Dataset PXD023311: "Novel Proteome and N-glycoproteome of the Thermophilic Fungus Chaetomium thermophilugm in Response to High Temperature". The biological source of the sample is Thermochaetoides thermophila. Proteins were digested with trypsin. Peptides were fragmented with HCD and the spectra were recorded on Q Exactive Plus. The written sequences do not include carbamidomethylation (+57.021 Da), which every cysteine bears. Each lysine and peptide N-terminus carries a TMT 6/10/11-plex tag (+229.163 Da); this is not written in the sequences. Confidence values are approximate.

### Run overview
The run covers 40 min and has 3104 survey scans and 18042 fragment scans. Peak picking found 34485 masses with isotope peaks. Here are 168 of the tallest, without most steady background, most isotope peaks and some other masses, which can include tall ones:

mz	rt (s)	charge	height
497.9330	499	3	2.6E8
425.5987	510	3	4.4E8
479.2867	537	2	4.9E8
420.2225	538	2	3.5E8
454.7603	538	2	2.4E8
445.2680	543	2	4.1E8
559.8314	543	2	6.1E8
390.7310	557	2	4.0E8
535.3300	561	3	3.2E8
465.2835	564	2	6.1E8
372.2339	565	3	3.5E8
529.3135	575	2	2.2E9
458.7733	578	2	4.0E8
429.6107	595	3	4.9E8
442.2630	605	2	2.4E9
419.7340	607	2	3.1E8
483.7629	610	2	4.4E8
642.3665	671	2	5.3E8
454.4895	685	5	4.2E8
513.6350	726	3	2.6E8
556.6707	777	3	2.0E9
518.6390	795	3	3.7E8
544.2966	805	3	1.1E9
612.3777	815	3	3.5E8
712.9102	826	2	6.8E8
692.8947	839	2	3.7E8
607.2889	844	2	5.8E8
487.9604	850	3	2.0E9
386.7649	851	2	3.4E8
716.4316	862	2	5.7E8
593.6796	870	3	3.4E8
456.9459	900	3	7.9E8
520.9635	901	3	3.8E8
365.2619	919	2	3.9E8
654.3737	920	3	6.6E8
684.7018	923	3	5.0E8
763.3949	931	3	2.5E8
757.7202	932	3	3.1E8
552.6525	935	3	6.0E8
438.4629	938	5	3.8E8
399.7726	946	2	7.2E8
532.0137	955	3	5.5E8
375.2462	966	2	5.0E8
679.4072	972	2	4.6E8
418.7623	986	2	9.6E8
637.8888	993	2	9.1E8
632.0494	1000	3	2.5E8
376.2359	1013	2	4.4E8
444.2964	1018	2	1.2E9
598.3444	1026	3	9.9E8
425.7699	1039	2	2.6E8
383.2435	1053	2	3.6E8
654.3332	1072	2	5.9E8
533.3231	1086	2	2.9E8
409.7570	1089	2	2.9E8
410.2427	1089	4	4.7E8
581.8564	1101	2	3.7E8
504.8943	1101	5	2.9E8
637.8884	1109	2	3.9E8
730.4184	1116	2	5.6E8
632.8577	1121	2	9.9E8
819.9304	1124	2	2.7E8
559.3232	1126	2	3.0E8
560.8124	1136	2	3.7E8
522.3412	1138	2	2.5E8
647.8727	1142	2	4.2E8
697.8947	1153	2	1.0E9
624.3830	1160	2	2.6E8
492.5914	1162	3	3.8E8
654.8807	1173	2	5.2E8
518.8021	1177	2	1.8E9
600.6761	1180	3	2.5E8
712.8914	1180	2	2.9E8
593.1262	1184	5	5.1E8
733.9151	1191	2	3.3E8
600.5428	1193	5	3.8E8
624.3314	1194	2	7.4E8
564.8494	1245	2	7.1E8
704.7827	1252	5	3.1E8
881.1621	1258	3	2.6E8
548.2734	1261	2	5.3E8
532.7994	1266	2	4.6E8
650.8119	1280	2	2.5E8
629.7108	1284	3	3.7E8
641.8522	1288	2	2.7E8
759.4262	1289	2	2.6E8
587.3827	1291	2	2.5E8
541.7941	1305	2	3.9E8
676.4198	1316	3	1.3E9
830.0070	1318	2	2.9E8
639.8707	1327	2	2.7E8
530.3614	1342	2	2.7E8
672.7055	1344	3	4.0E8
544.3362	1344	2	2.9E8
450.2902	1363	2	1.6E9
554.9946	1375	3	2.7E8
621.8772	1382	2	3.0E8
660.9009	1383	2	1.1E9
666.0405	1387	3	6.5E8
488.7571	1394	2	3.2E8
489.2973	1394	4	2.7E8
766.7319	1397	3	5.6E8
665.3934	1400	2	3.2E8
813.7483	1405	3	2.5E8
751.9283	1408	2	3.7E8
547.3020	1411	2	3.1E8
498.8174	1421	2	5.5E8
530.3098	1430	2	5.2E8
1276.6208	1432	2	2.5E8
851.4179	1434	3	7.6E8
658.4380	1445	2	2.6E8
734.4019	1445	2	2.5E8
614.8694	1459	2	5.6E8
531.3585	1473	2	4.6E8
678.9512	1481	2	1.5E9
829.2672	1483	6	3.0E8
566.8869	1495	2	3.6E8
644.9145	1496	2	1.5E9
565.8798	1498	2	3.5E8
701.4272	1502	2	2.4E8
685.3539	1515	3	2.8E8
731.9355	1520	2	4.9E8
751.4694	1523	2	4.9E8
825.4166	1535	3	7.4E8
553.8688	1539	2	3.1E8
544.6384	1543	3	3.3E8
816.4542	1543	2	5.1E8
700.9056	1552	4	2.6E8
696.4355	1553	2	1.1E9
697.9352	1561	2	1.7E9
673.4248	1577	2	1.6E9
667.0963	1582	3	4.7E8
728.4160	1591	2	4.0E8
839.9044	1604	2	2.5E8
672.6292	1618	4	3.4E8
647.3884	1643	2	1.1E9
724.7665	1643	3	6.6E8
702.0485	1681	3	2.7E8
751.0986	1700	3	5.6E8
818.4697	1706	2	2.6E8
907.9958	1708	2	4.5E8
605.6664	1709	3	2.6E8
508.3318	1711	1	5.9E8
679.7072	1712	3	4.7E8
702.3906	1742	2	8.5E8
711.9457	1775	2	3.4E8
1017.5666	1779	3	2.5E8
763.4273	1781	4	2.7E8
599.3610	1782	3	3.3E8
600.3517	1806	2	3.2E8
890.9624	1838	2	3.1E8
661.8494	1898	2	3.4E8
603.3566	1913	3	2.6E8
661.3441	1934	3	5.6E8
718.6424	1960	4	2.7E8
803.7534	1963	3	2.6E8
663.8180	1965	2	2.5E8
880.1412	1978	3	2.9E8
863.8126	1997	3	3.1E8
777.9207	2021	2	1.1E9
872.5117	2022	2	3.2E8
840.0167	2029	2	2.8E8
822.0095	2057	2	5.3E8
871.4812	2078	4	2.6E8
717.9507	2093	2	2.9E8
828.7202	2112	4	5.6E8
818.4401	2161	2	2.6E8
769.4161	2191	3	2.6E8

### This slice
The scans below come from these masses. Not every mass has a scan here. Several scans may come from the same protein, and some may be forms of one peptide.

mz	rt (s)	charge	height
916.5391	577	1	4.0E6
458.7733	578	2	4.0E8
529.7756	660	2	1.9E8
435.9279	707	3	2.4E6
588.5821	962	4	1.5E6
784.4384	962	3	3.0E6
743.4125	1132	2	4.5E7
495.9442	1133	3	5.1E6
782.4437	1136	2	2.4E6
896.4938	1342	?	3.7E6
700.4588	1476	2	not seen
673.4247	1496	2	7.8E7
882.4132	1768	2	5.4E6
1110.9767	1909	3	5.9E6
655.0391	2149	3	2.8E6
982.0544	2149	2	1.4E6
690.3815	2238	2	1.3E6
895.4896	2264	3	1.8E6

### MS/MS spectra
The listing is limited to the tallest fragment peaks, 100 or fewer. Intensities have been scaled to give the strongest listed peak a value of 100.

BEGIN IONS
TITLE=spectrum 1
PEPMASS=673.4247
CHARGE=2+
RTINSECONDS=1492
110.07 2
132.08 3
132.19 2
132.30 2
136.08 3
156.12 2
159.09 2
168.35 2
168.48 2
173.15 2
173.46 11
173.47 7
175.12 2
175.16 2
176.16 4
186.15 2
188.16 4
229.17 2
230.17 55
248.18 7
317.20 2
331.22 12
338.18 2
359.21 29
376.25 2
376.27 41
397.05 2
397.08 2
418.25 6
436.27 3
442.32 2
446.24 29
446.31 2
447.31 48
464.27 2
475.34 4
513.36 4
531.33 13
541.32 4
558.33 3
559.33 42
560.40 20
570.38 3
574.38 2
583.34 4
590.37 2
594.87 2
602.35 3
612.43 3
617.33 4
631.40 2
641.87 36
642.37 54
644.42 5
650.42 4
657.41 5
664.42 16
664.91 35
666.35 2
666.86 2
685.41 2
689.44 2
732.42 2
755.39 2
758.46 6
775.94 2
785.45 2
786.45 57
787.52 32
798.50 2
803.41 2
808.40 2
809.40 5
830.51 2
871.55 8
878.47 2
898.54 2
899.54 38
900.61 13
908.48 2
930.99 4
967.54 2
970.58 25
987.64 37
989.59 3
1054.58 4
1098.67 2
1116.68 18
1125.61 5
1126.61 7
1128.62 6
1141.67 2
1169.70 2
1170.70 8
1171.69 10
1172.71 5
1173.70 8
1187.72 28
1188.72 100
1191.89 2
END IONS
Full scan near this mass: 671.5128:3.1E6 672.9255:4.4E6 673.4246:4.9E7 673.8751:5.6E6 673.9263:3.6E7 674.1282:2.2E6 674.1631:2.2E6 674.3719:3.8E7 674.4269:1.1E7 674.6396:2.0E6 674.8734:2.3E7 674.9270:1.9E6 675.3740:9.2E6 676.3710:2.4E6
Annotation: 376.27: y1 +K; 447.31: y2 +A; 560.40: y3 +I; 787.52: y5 +LN; 900.61: y6 +L; 987.64: y7 +S; 359.21: b1 +E; 446.24: b2 +S; 559.33: b3 +L; 786.45: b5 +LN; 899.54: b6 +I; 970.58: b7 +A; 657.41: y4-NH3; 541.32: b3-H2O; 331.22: a1; 418.25: a2; 531.33: a3; 758.46: a5; 871.55: a6; 664.42: precursor-H2O(2+); 664.91: precursor-NH3(2+); 230.17: whole tag
Peptide: ESLLNIAK
Assignment confidence: near certain, 99%
Close rivals: nothing close

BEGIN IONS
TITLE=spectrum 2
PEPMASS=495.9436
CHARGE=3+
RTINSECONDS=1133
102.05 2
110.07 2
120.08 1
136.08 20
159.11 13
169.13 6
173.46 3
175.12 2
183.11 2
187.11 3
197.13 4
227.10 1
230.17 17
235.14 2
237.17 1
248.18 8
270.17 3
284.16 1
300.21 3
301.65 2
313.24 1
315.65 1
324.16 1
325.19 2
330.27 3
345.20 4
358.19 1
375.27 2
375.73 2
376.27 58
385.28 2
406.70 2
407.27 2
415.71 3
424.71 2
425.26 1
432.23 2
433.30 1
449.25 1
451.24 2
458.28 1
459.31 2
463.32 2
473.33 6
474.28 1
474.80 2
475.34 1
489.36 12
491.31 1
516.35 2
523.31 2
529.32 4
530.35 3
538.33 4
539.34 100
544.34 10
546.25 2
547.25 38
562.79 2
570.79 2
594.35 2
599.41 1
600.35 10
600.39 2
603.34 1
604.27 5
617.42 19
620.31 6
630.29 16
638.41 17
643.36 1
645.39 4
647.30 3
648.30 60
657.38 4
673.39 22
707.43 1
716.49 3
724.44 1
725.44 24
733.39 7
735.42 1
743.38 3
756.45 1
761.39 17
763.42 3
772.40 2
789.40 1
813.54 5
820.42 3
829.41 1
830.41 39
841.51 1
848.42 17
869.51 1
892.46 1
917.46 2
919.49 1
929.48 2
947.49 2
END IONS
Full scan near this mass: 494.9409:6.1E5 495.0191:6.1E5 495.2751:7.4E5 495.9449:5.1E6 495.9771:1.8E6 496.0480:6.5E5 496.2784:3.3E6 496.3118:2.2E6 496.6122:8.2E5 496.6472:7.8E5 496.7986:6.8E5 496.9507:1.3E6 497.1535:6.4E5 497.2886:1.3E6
Annotation: 376.27: y1 +K; 539.34: y2 +Y; 270.17: y2(2+); 638.41: y3 +V; 725.44: y4 +S; 345.20: b1 +D; 432.23: b2 +S; 547.25: b3 +D; 648.30: b4 +T; 761.39: b5 +L; 848.42: b6 +S; 947.49: b7 +V; 707.43: y4-H2O; 630.29: b4-H2O; 743.38: b5-H2O; 830.41: b6-H2O; 929.48: b7-H2O; 620.31: a4; 733.39: a5; 820.42: a6; 919.49: a7; 159.11: internal-SV-CO; 187.11: internal-SV; 136.08: Y immonium; 230.17: whole tag
Peptide: DSDTLSVYK
Assignment confidence: near certain, 99%
Close rivals: nothing close

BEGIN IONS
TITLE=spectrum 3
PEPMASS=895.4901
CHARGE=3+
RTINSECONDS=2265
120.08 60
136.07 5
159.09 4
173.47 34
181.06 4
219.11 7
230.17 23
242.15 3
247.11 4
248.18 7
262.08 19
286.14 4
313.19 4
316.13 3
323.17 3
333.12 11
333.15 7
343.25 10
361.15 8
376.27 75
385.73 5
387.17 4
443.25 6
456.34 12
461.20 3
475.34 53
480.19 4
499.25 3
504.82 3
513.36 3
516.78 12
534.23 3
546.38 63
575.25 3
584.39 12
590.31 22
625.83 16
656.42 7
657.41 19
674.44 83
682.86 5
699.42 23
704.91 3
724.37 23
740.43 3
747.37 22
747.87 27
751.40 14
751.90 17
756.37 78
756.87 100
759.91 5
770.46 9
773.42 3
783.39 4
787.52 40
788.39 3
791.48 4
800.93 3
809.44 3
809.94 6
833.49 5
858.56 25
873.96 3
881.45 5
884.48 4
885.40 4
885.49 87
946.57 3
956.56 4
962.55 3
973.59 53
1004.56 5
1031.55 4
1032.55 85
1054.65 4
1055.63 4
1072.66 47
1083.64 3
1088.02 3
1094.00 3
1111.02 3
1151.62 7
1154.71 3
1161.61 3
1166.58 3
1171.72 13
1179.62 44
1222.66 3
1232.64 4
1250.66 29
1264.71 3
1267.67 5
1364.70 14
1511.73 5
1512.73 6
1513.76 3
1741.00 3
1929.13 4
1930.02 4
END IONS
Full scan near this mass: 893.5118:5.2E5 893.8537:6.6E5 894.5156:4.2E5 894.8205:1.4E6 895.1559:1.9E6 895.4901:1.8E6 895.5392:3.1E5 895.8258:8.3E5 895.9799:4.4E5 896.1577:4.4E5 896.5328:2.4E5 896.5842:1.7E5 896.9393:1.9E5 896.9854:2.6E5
Annotation: 376.27: y1 +K; 475.34: y2 +V; 546.38: y3 +A; 674.44: y4 +Q; 787.52: y5 +I; 858.56: y6 +A; 973.59: y7 +D; 1072.66: y8 +V; 1171.72: y9 +V; 343.25: b1 +I; 456.34: b2 +I; 513.36: b3 +G; 584.39: b4 +A; 699.42: b5 +D; 770.46: b6 +A; 885.49: b7 +D; 1032.55: b8 +F; 1179.62: b9 +F; 1250.66: b10 +A; 1364.70: b11 +N; 1511.73: b12 +M(ox); 656.42: y4-H2O; 657.41: y4-NH3; 956.56: y7-NH3; 1054.65: y8-H2O; 1055.63: y8-NH3; 1161.61: b9-H2O; 1232.64: b10-H2O; 1004.56: a8; 1151.62: a9; 1222.66: a10; 219.11: internal-FA; 242.15: internal-IQ; 247.11: internal-M(ox)V; 262.08: internal-NM(ox); 286.14: internal-VDA; 313.19: internal-AIQ; 333.12: internal-ANM(ox); 333.15: internal-FAN; 361.15: internal-NM(ox)V; 461.20: internal-M(ox)VVD; 480.19: internal-FANM(ox); 120.08: F immonium; 230.17: whole tag; 1512.73: b12 M+1
Peptide: IIGADADFFANM(ox)VVDAIQAVK selected as M+2
Assignment confidence: near certain, 99%
Close rivals: nothing close

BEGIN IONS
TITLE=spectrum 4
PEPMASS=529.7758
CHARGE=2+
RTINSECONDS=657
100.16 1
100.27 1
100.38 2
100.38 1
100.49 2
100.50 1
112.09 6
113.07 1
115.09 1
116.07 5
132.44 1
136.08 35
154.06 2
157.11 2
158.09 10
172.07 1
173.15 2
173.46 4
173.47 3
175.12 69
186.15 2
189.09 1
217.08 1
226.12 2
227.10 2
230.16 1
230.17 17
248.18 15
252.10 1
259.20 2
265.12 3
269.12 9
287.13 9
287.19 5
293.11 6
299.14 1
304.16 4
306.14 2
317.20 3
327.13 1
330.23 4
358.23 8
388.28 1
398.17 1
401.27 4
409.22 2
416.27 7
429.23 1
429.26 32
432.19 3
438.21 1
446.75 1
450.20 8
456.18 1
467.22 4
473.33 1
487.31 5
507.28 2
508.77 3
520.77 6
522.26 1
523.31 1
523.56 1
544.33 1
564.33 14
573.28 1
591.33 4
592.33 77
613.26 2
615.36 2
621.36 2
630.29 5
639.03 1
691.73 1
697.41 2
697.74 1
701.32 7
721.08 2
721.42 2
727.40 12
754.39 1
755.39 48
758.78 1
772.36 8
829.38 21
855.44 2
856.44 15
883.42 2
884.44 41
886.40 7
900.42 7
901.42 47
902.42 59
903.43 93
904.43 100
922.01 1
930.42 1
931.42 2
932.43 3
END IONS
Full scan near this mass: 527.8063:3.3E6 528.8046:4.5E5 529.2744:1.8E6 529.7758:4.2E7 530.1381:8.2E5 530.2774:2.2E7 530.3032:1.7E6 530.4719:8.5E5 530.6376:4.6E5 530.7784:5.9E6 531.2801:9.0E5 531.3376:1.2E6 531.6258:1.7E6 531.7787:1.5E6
Annotation: 175.12: y1 +R; 304.16: y2 +E; 467.22: y3 +Y; 630.29: y4 +Y; 701.32: y5 +A; 772.36: y6 +A; 287.19: b1 +G; 358.23: b2 +A; 429.26: b3 +A; 592.33: b4 +Y; 755.39: b5 +Y; 884.44: b6 +E; 157.11: y1-H2O; 158.09: y1-NH3; 287.13: y2-NH3; 450.20: y3-NH3; 613.26: y4-NH3; 259.20: a1; 330.23: a2; 401.27: a3; 564.33: a4; 727.40: a5; 856.44: a6; 520.77: precursor-H2O(2+); 265.12: internal-YE-CO; 293.11: internal-YE; 299.14: internal-YY-CO; 306.14: internal-AAY; 327.13: internal-YY; 398.17: internal-AYY; 456.18: internal-YYE; 112.09: R-NH3 immonium; 136.08: Y immonium; 230.17: whole tag
Peptide: GAAYYER
Assignment confidence: near certain, 99%
Close rivals: nothing close

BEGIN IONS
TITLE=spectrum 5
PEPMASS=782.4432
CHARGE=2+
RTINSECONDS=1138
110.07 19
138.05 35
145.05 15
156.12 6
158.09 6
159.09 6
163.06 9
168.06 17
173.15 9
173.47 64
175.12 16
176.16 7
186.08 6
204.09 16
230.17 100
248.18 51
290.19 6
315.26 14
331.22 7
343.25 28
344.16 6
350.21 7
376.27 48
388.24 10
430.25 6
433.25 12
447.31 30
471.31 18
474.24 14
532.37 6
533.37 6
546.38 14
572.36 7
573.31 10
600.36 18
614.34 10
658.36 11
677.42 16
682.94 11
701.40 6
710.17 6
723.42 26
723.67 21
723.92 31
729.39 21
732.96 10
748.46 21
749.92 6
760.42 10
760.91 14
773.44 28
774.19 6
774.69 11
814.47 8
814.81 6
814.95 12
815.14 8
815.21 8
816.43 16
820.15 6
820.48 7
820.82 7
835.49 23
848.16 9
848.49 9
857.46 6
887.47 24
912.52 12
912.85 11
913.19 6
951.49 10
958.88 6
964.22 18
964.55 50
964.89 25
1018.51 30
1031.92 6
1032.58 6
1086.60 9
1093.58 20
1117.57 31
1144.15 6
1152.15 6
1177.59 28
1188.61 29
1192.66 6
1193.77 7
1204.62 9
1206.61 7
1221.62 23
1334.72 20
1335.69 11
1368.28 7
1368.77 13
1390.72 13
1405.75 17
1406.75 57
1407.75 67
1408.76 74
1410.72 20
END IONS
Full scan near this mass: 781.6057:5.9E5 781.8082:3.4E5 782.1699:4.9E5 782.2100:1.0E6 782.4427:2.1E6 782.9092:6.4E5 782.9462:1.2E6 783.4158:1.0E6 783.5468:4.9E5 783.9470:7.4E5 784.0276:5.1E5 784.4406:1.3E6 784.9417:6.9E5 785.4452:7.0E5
Annotation: 376.27: y1 +K; 447.31: y2 +A; 546.38: y3 +V; 677.42: y4 +M; 748.46: y5 +A; 835.49: y6 +S; 1093.58: y8 +EE; 343.25: b1 +L; 471.31: b2 +Q; 600.36: b3 +E; 729.39: b4 +E; 816.43: b5 +S; 887.47: b6 +A; 1018.51: b7 +M; 1117.57: b8 +V; 1188.61: b9 +A; 315.26: a1; 572.36: a3; 701.40: a4; 773.44: precursor-H2O(2+); 230.17: whole tag
Peptide: LQEESAMVAK
Assignment confidence: near certain, 99%
Close rivals: nothing close

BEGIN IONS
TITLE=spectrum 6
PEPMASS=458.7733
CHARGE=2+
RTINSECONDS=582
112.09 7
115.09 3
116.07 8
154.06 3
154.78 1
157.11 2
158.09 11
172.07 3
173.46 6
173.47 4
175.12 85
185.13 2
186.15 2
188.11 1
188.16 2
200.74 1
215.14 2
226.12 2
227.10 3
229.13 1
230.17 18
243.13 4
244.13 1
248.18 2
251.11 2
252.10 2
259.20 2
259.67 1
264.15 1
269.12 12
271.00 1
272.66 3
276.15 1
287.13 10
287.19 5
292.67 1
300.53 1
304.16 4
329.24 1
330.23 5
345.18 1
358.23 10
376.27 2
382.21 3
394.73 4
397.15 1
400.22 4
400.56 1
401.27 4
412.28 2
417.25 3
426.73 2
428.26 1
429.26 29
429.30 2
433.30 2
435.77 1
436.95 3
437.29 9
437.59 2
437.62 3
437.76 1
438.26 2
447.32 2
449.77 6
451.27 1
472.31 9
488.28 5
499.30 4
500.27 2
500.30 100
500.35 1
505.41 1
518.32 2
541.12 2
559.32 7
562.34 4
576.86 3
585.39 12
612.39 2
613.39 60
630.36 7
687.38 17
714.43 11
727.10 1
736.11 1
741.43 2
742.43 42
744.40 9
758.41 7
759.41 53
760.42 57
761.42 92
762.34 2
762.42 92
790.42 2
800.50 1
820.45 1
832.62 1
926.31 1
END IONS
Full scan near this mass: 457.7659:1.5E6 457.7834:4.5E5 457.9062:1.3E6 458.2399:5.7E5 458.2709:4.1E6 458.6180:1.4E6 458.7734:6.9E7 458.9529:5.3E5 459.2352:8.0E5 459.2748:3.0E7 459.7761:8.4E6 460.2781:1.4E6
Annotation: 175.12: y1 +R; 304.16: y2 +E; 417.25: y3 +L; 488.28: y4 +A; 559.32: y5 +A; 630.36: y6 +A; 287.19: b1 +G; 358.23: b2 +A; 429.26: b3 +A; 500.30: b4 +A; 613.39: b5 +L; 742.43: b6 +E; 157.11: y1-H2O; 158.09: y1-NH3; 287.13: y2-NH3; 400.22: y3-NH3; 259.20: a1; 330.23: a2; 401.27: a3; 472.31: a4; 585.39: a5; 714.43: a6; 449.77: precursor-H2O(2+); 185.13: internal-AL; 215.14: internal-LE-CO; 243.13: internal-LE; 112.09: R-NH3 immonium; 230.17: whole tag
Peptide: GAAALER
Assignment confidence: near certain, 99%
Close rivals: nothing close

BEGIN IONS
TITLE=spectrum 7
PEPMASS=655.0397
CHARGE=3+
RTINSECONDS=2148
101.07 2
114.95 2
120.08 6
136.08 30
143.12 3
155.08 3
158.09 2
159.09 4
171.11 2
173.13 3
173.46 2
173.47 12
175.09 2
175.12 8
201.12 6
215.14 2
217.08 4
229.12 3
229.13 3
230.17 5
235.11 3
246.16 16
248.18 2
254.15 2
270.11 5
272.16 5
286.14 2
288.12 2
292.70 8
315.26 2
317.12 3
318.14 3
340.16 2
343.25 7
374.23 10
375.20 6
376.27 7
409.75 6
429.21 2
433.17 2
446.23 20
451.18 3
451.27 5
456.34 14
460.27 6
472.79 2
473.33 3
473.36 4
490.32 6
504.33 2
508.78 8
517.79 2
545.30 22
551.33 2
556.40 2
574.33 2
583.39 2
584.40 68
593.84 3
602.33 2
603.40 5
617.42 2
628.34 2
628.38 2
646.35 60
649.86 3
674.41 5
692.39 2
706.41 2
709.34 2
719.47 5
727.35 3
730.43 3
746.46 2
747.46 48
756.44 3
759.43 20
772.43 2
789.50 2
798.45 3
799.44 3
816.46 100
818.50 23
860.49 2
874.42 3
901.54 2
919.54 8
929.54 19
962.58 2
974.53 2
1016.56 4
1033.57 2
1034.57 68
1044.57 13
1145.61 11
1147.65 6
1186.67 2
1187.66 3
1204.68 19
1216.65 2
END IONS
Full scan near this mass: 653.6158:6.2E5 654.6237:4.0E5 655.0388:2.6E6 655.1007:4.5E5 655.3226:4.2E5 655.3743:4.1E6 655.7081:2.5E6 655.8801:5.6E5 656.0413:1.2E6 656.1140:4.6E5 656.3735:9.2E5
Annotation: 175.12: y1 +R; 246.16: y2 +A; 375.20: y3 +E; 446.23: y4 +A; 545.30: y5 +V; 646.35: y6 +T; 759.43: y7 +I; 816.46: y8 +G; 929.54: y9 +I; 1044.57: y10 +D; 1145.61: y11 +T; 1216.65: y12 +A; 343.25: b1 +L; 456.34: b2 +L; 584.40: b3 +Q; 747.46: b4 +Y; 818.50: b5 +A; 919.54: b6 +T; 1034.57: b7 +D; 1147.65: b8 +I; 1204.68: b9 +G; 158.09: y1-NH3; 229.13: y2-NH3; 429.21: y4-NH3; 628.34: y6-H2O; 798.45: y8-H2O; 730.43: b4-NH3; 901.54: b6-H2O; 1016.56: b7-H2O; 1186.67: b9-H2O; 315.26: a1; 556.40: a3; 719.47: a4; 143.12: internal-IG-CO; 171.11: internal-IG; 173.13: internal-TV-CO; 201.12: internal-TV; 215.14: internal-IT; 217.08: internal-TD; 229.12: internal-DI; 235.11: internal-YA; 254.15: internal-GIT-H2O; 270.11: internal-ATD-H2O; 272.16: internal-GIT; 286.14: internal-DIG; 288.12: internal-ATD; 451.18: internal-YATD; 101.07: Q immonium; 136.08: Y immonium; 230.17: whole tag; 799.44: y8-H2O M+1; 1187.66: b9-H2O M+1
Peptide: LLQYATDIGITVAEAR
Assignment confidence: near certain, 99%
Close rivals: nothing close

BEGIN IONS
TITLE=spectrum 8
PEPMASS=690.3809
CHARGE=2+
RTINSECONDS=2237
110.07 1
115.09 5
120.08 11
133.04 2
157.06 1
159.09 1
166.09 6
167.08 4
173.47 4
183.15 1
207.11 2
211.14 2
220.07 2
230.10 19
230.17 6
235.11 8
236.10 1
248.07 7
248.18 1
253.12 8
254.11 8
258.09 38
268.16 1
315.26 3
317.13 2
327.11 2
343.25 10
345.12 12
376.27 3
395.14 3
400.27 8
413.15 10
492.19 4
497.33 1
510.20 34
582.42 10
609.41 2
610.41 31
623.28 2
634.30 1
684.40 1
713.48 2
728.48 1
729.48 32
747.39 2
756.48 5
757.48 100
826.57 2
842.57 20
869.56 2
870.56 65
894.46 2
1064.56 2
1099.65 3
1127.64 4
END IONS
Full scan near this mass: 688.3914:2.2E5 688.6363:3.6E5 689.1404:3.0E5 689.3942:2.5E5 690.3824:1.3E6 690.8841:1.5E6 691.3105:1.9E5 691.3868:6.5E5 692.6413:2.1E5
Annotation: 166.09: y1 +F; 253.12: y2 +S; 413.15: y3 +C; 510.20: y4 +P; 623.28: y5 +L; 343.25: b1 +I; 400.27: b2 +G; 497.33: b3 +P; 610.41: b4 +L; 757.48: b5 +F; 870.56: b6 +L; 1127.64: b8 +PC; 235.11: y2-H2O; 395.14: y3-H2O; 492.19: y4-H2O; 315.26: a1; 582.42: a4; 729.48: a5; 842.57: a6; 1099.65: a8; 183.15: internal-PL-CO; 211.14: internal-PL; 220.07: internal-CS-CO; 230.10: internal-PC-CO; 248.07: internal-CS; 258.09: internal-PC; 268.16: internal-GPL; 327.11: internal-PCS-H2O; 345.12: internal-PCS; 120.08: F immonium; 133.04: C(cam) immonium; 230.17: whole tag
Peptide: IGPLFLPCSF
Assignment confidence: near certain, 99%
Close rivals: nothing close

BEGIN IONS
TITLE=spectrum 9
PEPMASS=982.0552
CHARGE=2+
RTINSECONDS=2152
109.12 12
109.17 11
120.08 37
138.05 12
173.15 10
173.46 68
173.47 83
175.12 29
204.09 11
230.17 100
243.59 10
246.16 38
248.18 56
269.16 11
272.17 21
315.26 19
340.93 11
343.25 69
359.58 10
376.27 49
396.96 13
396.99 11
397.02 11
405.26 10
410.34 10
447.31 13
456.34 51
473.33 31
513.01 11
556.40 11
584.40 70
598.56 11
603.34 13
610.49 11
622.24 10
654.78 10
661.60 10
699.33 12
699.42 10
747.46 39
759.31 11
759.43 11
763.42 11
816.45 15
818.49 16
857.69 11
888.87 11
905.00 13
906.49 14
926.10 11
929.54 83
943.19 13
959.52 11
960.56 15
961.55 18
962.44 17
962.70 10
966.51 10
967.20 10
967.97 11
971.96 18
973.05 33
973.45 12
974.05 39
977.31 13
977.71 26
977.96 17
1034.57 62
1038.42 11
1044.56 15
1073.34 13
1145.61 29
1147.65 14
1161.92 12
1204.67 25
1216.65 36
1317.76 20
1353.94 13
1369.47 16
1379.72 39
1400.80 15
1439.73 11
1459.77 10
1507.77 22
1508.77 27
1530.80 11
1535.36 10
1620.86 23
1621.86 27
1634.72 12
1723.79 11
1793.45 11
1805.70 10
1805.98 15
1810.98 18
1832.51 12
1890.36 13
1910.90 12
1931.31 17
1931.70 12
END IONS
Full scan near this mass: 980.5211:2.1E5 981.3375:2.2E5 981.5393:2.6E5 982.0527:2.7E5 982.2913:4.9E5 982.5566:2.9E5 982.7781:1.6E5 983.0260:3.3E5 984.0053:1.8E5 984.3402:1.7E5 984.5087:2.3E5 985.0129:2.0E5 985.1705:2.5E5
The same neutral mass as scan 7, in a different charge state and at about the same time. The peaks in common include scan 7's y1, y2, y7, y8, y9, y10, y11 and y12.
Annotation: 175.12: y1 +R; 246.16: y2 +A; 759.43: y7; 816.45: y8 +G; 929.54: y9 +I; 1044.56: y10 +D; 1145.61: y11 +T; 1216.65: y12 +A; 1379.72: y13 +Y; 1507.77: y14 +Q; 1620.86: y15 +L; 343.25: b1 +L; 456.34: b2 +L; 584.40: b3 +Q; 747.46: b4 +Y; 818.49: b5 +A; 1034.57: b7 +TD; 1147.65: b8 +I; 1204.67: b9 +G; 1317.76: b10 +I; 1400.80: b11-H2O; 315.26: a1; 556.40: a3; 973.05: precursor-H2O(2+); 230.17: whole tag; 1508.77: y14 M+1; 1621.86: y15 M+1
Peptide: LLQYATDIGITVAEAR
Assignment confidence: near certain, 99%
Close rivals: nothing close

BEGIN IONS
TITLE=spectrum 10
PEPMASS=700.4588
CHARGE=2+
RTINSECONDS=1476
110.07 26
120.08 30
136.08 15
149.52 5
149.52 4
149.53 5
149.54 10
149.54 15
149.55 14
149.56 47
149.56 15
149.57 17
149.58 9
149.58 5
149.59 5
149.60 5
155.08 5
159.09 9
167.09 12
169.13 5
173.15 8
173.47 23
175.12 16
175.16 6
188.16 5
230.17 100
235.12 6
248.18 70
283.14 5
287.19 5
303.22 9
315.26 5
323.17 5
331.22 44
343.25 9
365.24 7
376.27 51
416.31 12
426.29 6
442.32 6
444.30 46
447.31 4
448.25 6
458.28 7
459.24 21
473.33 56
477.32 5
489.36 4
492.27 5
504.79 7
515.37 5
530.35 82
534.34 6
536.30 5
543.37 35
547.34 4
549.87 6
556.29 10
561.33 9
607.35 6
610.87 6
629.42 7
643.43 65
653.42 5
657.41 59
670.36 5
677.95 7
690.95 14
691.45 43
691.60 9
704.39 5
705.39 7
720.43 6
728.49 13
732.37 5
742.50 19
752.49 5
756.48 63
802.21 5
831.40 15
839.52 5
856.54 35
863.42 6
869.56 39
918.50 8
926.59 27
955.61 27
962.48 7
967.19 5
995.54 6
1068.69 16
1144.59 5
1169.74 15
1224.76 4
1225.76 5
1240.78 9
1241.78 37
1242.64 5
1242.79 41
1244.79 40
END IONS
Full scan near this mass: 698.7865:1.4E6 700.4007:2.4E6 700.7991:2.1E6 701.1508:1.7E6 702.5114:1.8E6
Annotation: 376.27: y1 +K; 473.33: y2 +P; 530.35: y3 +G; 643.43: y4 +L; 742.50: y5 +V; 856.54: y6 +N; 955.61: y7 +V; 1068.69: y8 +I; 331.22: b1 +T; 444.30: b2 +I; 543.37: b3 +V; 657.41: b4 +N; 756.48: b5 +V; 869.56: b6 +L; 926.59: b7 +G; 839.52: y6-NH3; 426.29: b2-H2O; 303.22: a1; 416.31: a2; 515.37: a3; 629.42: a4; 728.49: a5; 690.95: precursor-H2O(2+); 691.45: precursor-NH3(2+); 155.08: internal-GP; 230.17: whole tag
Peptide: TIVNVLGPK selected as M+1
Assignment confidence: near certain, 99%
Close rivals: nothing close

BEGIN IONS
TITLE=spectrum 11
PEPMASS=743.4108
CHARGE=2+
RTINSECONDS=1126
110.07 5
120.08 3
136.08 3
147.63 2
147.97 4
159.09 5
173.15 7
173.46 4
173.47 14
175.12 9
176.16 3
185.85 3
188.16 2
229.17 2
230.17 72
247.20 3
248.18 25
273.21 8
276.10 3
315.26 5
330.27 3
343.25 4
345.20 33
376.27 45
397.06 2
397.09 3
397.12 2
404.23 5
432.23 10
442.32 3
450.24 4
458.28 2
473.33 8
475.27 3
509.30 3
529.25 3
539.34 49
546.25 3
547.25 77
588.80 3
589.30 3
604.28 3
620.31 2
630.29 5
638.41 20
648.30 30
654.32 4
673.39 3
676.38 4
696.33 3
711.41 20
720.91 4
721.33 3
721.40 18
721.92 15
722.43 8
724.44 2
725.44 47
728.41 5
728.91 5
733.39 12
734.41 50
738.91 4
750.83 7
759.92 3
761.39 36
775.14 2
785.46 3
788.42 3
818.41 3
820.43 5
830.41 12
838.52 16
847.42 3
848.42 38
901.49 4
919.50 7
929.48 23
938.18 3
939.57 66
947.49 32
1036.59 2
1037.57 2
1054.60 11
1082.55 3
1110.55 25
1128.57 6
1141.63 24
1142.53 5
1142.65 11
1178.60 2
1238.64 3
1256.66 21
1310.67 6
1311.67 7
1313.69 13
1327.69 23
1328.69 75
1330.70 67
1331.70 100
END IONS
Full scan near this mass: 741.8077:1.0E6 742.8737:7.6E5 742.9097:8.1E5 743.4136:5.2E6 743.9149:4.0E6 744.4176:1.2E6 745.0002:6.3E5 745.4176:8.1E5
Same neutral mass as scan 2, at another charge and at about the same time. The peaks in common include that scan's b4, b5, b6, b7, y1, y2, y3 and y4.
Annotation: 376.27: y1 +K; 539.34: y2 +Y; 638.41: y3 +V; 725.44: y4 +S; 838.52: y5 +L; 939.57: y6 +T; 1054.60: y7 +D; 1141.63: y8 +S; 345.20: b1 +D; 432.23: b2 +S; 547.25: b3 +D; 648.30: b4 +T; 761.39: b5 +L; 848.42: b6 +S; 947.49: b7 +V; 1110.55: b8 +Y; 1036.59: y7-H2O; 1037.57: y7-NH3; 529.25: b3-H2O; 630.29: b4-H2O; 830.41: b6-H2O; 929.48: b7-H2O; 404.23: a2; 620.31: a4; 733.39: a5; 820.43: a6; 919.50: a7; 1082.55: a8; 734.41: precursor-H2O(2+); 136.08: Y immonium; 230.17: whole tag
Peptide: DSDTLSVYK
Assignment confidence: near certain, 99%
Close rivals: nothing close

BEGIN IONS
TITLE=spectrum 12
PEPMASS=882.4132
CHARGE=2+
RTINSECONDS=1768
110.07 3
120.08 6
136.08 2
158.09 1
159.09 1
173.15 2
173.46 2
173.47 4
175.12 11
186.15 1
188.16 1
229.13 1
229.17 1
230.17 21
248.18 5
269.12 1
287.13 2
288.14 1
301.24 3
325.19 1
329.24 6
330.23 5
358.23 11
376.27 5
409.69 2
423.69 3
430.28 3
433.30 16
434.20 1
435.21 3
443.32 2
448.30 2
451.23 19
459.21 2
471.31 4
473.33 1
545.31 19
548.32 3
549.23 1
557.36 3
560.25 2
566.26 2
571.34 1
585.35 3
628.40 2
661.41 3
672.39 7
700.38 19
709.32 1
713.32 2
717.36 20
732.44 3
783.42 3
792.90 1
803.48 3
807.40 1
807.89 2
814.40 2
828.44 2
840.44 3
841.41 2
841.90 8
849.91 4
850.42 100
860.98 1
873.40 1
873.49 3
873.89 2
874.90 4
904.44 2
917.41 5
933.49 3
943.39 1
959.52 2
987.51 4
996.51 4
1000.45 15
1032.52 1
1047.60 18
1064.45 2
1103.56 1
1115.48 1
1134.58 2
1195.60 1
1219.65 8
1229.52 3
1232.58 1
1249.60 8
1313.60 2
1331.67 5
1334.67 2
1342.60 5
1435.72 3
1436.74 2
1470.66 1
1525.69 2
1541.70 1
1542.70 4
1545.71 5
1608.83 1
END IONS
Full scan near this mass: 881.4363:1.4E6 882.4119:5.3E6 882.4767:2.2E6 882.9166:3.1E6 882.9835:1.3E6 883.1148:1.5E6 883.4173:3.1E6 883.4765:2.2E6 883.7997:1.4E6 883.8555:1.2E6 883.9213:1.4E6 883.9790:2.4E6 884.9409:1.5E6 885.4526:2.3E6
Annotation: 175.12: y1 +R; 451.23: y3 +FE; 566.26: y4 +D; 713.32: y5 +F; 917.41: y7 +GF; 459.21: y7(2+); 1064.45: y8 +M(ox); 358.23: b1 +Q; 471.31: b2 +L; 585.35: b3 +N; 700.38: b4 +D; 904.44: b6 +M(ox)G; 1313.60: b9 +FFD; 158.09: y1-NH3; 287.13: y2-NH3; 434.20: y3-NH3; 549.23: y4-NH3; 1000.45: y8-CH4SO; 1115.48: y9-CH4SO; 1229.52: y10-CH4SO; 1342.60: y11-CH4SO; 840.44: b6-CH4SO; 987.51: b7-CH4SO; 1134.58: b8-CH4SO; 1249.60: b9-CH4SO; 330.23: a1; 443.32: a2; 557.36: a3; 672.39: a4; 850.42: precursor-CH4SO(2+); 873.40: precursor-H2O(2+); 873.89: precursor-NH3(2+); 120.08: F immonium; 230.17: whole tag
Peptide: QLNDM(ox)GFFDFER
Assignment confidence: near certain, 99%
Close rivals: nothing close

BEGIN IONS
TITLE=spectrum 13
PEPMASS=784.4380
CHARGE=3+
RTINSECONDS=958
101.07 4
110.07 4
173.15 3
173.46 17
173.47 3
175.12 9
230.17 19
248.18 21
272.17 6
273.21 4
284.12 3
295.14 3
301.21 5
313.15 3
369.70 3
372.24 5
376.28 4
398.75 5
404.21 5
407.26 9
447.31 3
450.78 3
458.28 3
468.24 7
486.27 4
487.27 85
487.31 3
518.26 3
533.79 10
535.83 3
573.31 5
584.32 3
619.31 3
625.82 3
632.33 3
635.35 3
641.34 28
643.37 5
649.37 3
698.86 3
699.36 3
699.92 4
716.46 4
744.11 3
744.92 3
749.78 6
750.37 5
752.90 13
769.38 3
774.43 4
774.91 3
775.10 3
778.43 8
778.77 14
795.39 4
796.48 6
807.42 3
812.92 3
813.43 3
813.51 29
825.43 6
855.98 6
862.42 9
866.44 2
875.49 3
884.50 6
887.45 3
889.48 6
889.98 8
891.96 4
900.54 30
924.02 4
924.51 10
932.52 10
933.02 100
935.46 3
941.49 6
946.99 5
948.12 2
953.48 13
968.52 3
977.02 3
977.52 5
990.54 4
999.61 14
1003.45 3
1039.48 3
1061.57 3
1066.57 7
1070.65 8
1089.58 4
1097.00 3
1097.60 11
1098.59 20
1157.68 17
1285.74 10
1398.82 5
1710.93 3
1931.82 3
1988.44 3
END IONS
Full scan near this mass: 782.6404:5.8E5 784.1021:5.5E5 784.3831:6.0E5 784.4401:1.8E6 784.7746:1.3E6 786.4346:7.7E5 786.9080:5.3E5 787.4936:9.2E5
Annotation: 175.12: y1 +R; 716.46: y4 +PSK; 813.51: y5 +P; 407.26: y5(2+); 900.54: y6 +S; 450.78: y6(2+); 999.61: y7 +V; 1070.65: y8 +A; 535.83: y8(2+); 1157.68: y9 +S; 1285.74: y10 +Q; 643.37: y10(2+); 1398.82: y11 +L; 699.92: y11(2+); 855.98: y14(2+) +PSQ; 884.50: y15(2+) +G; 933.02: y16(2+) +P; 990.54: y17(2+) +D; 301.21: b1 +A; 372.24: b2 +A; 487.27: b3 +D; 584.32: b4 +P; 641.34: b5 +G; 825.43: b7 +PS; 953.48: b8 +Q; 1066.57: b9 +L; 796.48: y5-NH3; 398.75: y5-NH3(2+); 875.49: y15-H2O(2+); 924.02: y16-H2O(2+); 924.51: y16-NH3(2+); 807.42: b7-H2O; 273.21: a1; 778.77: precursor-NH3(3+); 284.12: internal-ADP; 295.14: internal-PSQ-H2O; 313.15: internal-PSQ; 101.07: Q immonium; 230.17: whole tag
Peptide: AADPGPSQLQSAVSPPSKR
Assignment confidence: near certain, 99%
Close rivals: nothing close

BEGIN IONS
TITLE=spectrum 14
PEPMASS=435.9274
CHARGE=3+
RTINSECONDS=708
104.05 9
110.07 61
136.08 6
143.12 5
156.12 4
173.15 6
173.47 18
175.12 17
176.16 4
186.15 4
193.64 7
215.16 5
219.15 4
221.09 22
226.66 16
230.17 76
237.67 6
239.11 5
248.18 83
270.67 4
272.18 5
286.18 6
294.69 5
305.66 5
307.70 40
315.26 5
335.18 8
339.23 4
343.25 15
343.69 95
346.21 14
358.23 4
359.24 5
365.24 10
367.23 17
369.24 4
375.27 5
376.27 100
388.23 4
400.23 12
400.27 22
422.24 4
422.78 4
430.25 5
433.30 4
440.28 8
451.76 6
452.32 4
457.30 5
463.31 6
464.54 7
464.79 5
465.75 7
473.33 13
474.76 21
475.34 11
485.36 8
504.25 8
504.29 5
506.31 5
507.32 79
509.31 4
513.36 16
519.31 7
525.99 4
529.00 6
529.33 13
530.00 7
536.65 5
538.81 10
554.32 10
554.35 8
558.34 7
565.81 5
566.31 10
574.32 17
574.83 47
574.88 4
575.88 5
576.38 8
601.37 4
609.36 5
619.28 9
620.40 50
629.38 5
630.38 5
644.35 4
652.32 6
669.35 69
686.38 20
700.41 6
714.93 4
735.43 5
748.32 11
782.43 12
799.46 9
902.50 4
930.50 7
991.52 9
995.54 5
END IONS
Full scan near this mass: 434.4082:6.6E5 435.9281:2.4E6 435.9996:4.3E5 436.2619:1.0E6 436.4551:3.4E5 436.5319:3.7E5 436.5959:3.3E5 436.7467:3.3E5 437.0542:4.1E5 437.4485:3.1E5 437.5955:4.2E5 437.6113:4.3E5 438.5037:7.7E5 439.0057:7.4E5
Annotation: 376.27: y1 +K; 507.32: y2 +M; 620.40: y3 +L; 735.43: y4 +D; 193.64: b1(2+) +R; 286.18: b3(2+) +AN; 686.38: b4 +D; 343.69: b4(2+); 799.46: b5 +L; 400.23: b5(2+); 930.50: b6 +M; 465.75: b6(2+); 440.28: b2-NH3; 554.32: b3-NH3; 669.35: b4-NH3; 335.18: b4-NH3(2+); 782.43: b5-NH3; 902.50: a6; 430.25: precursor-NH3(3+); 104.05: M immonium; 230.17: whole tag
Peptide: RANDLMK
Assignment confidence: near certain, 98%
Close rivals: nothing close

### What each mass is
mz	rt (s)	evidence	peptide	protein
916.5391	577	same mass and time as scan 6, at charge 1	GAAALER	60S ribosomal protein L16-like protein (G0SH61)
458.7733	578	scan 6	GAAALER	60S ribosomal protein L16-like protein (G0SH61)
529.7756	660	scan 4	GAAYYER	60S ribosomal protein L16-like protein (G0SH61)
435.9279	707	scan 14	RANDLMK	T-complex protein 1 subunit alpha (G0S7A2)
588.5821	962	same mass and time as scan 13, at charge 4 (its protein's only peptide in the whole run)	AADPGPSQLQSAVSPPSKR	Putative GTPase-activating protein (G0SFI1) (rests on one peptide)
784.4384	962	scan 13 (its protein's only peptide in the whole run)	AADPGPSQLQSAVSPPSKR	Putative GTPase-activating protein (G0SFI1) (rests on one peptide)
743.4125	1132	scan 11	DSDTLSVYK	Ubiquitin-like protein (G0SCW7)
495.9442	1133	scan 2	DSDTLSVYK	Ubiquitin-like protein (G0SCW7)
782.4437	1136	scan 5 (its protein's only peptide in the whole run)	LQEESAMVAK	Dynein heavy chain, cytoplasmic (G0S3U5) (rests on one peptide)
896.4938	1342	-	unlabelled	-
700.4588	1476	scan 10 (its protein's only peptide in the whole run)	TIVNVLGPK selected as M+1	Dynein heavy chain, cytoplasmic (G0S3U5) (rests on one peptide)
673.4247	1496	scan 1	ESLLNIAK	T-complex protein 1 subunit alpha (G0S7A2)
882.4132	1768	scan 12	QLNDM(ox)GFFDFER	Ubiquitin-like protein (G0SCW7)
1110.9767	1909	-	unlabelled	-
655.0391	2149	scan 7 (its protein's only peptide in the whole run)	LLQYATDIGITVAEAR	Uncharacterized protein (G0RXV9) (rests on one peptide)
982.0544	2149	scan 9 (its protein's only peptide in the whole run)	LLQYATDIGITVAEAR	Uncharacterized protein (G0RXV9) (rests on one peptide)
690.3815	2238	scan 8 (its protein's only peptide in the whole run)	IGPLFLPCSF	DNA damage-inducible protein 1 (G0S8E8) (rests on one peptide)
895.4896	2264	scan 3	IIGADADFFANM(ox)VVDAIQAVK selected as M+2	T-complex protein 1 subunit alpha (G0S7A2)

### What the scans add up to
- Scans 1, 3 and 14: 3 peptides of T-complex protein 1 subunit alpha (CTHT_0036130, G0S7A2, Chaetomium thermophilum). These scans cover residues 111-117, 154-161 and 168-188 of its 566 residues.
- Scans 2, 11 and 12: 2 peptides of Ubiquitin-like protein (CTHT_0058630, G0SCW7, Chaetomium thermophilum). These scans cover residues 69-77 and 421-432 of its 455 residues.
- Scans 4 and 6: 2 peptides of 60S ribosomal protein L16-like protein (CTHT_0068840, G0SH61, Chaetomium thermophilum). These scans cover residues 97-103 and 166-172 of its 204 residues.
- Scans 5 and 10: 2 peptides of Dynein heavy chain, cytoplasmic (CTHT_0038920, G0S3U5, Chaetomium thermophilum). These scans cover residues 513-521 and 1383-1392 of its 4413 residues.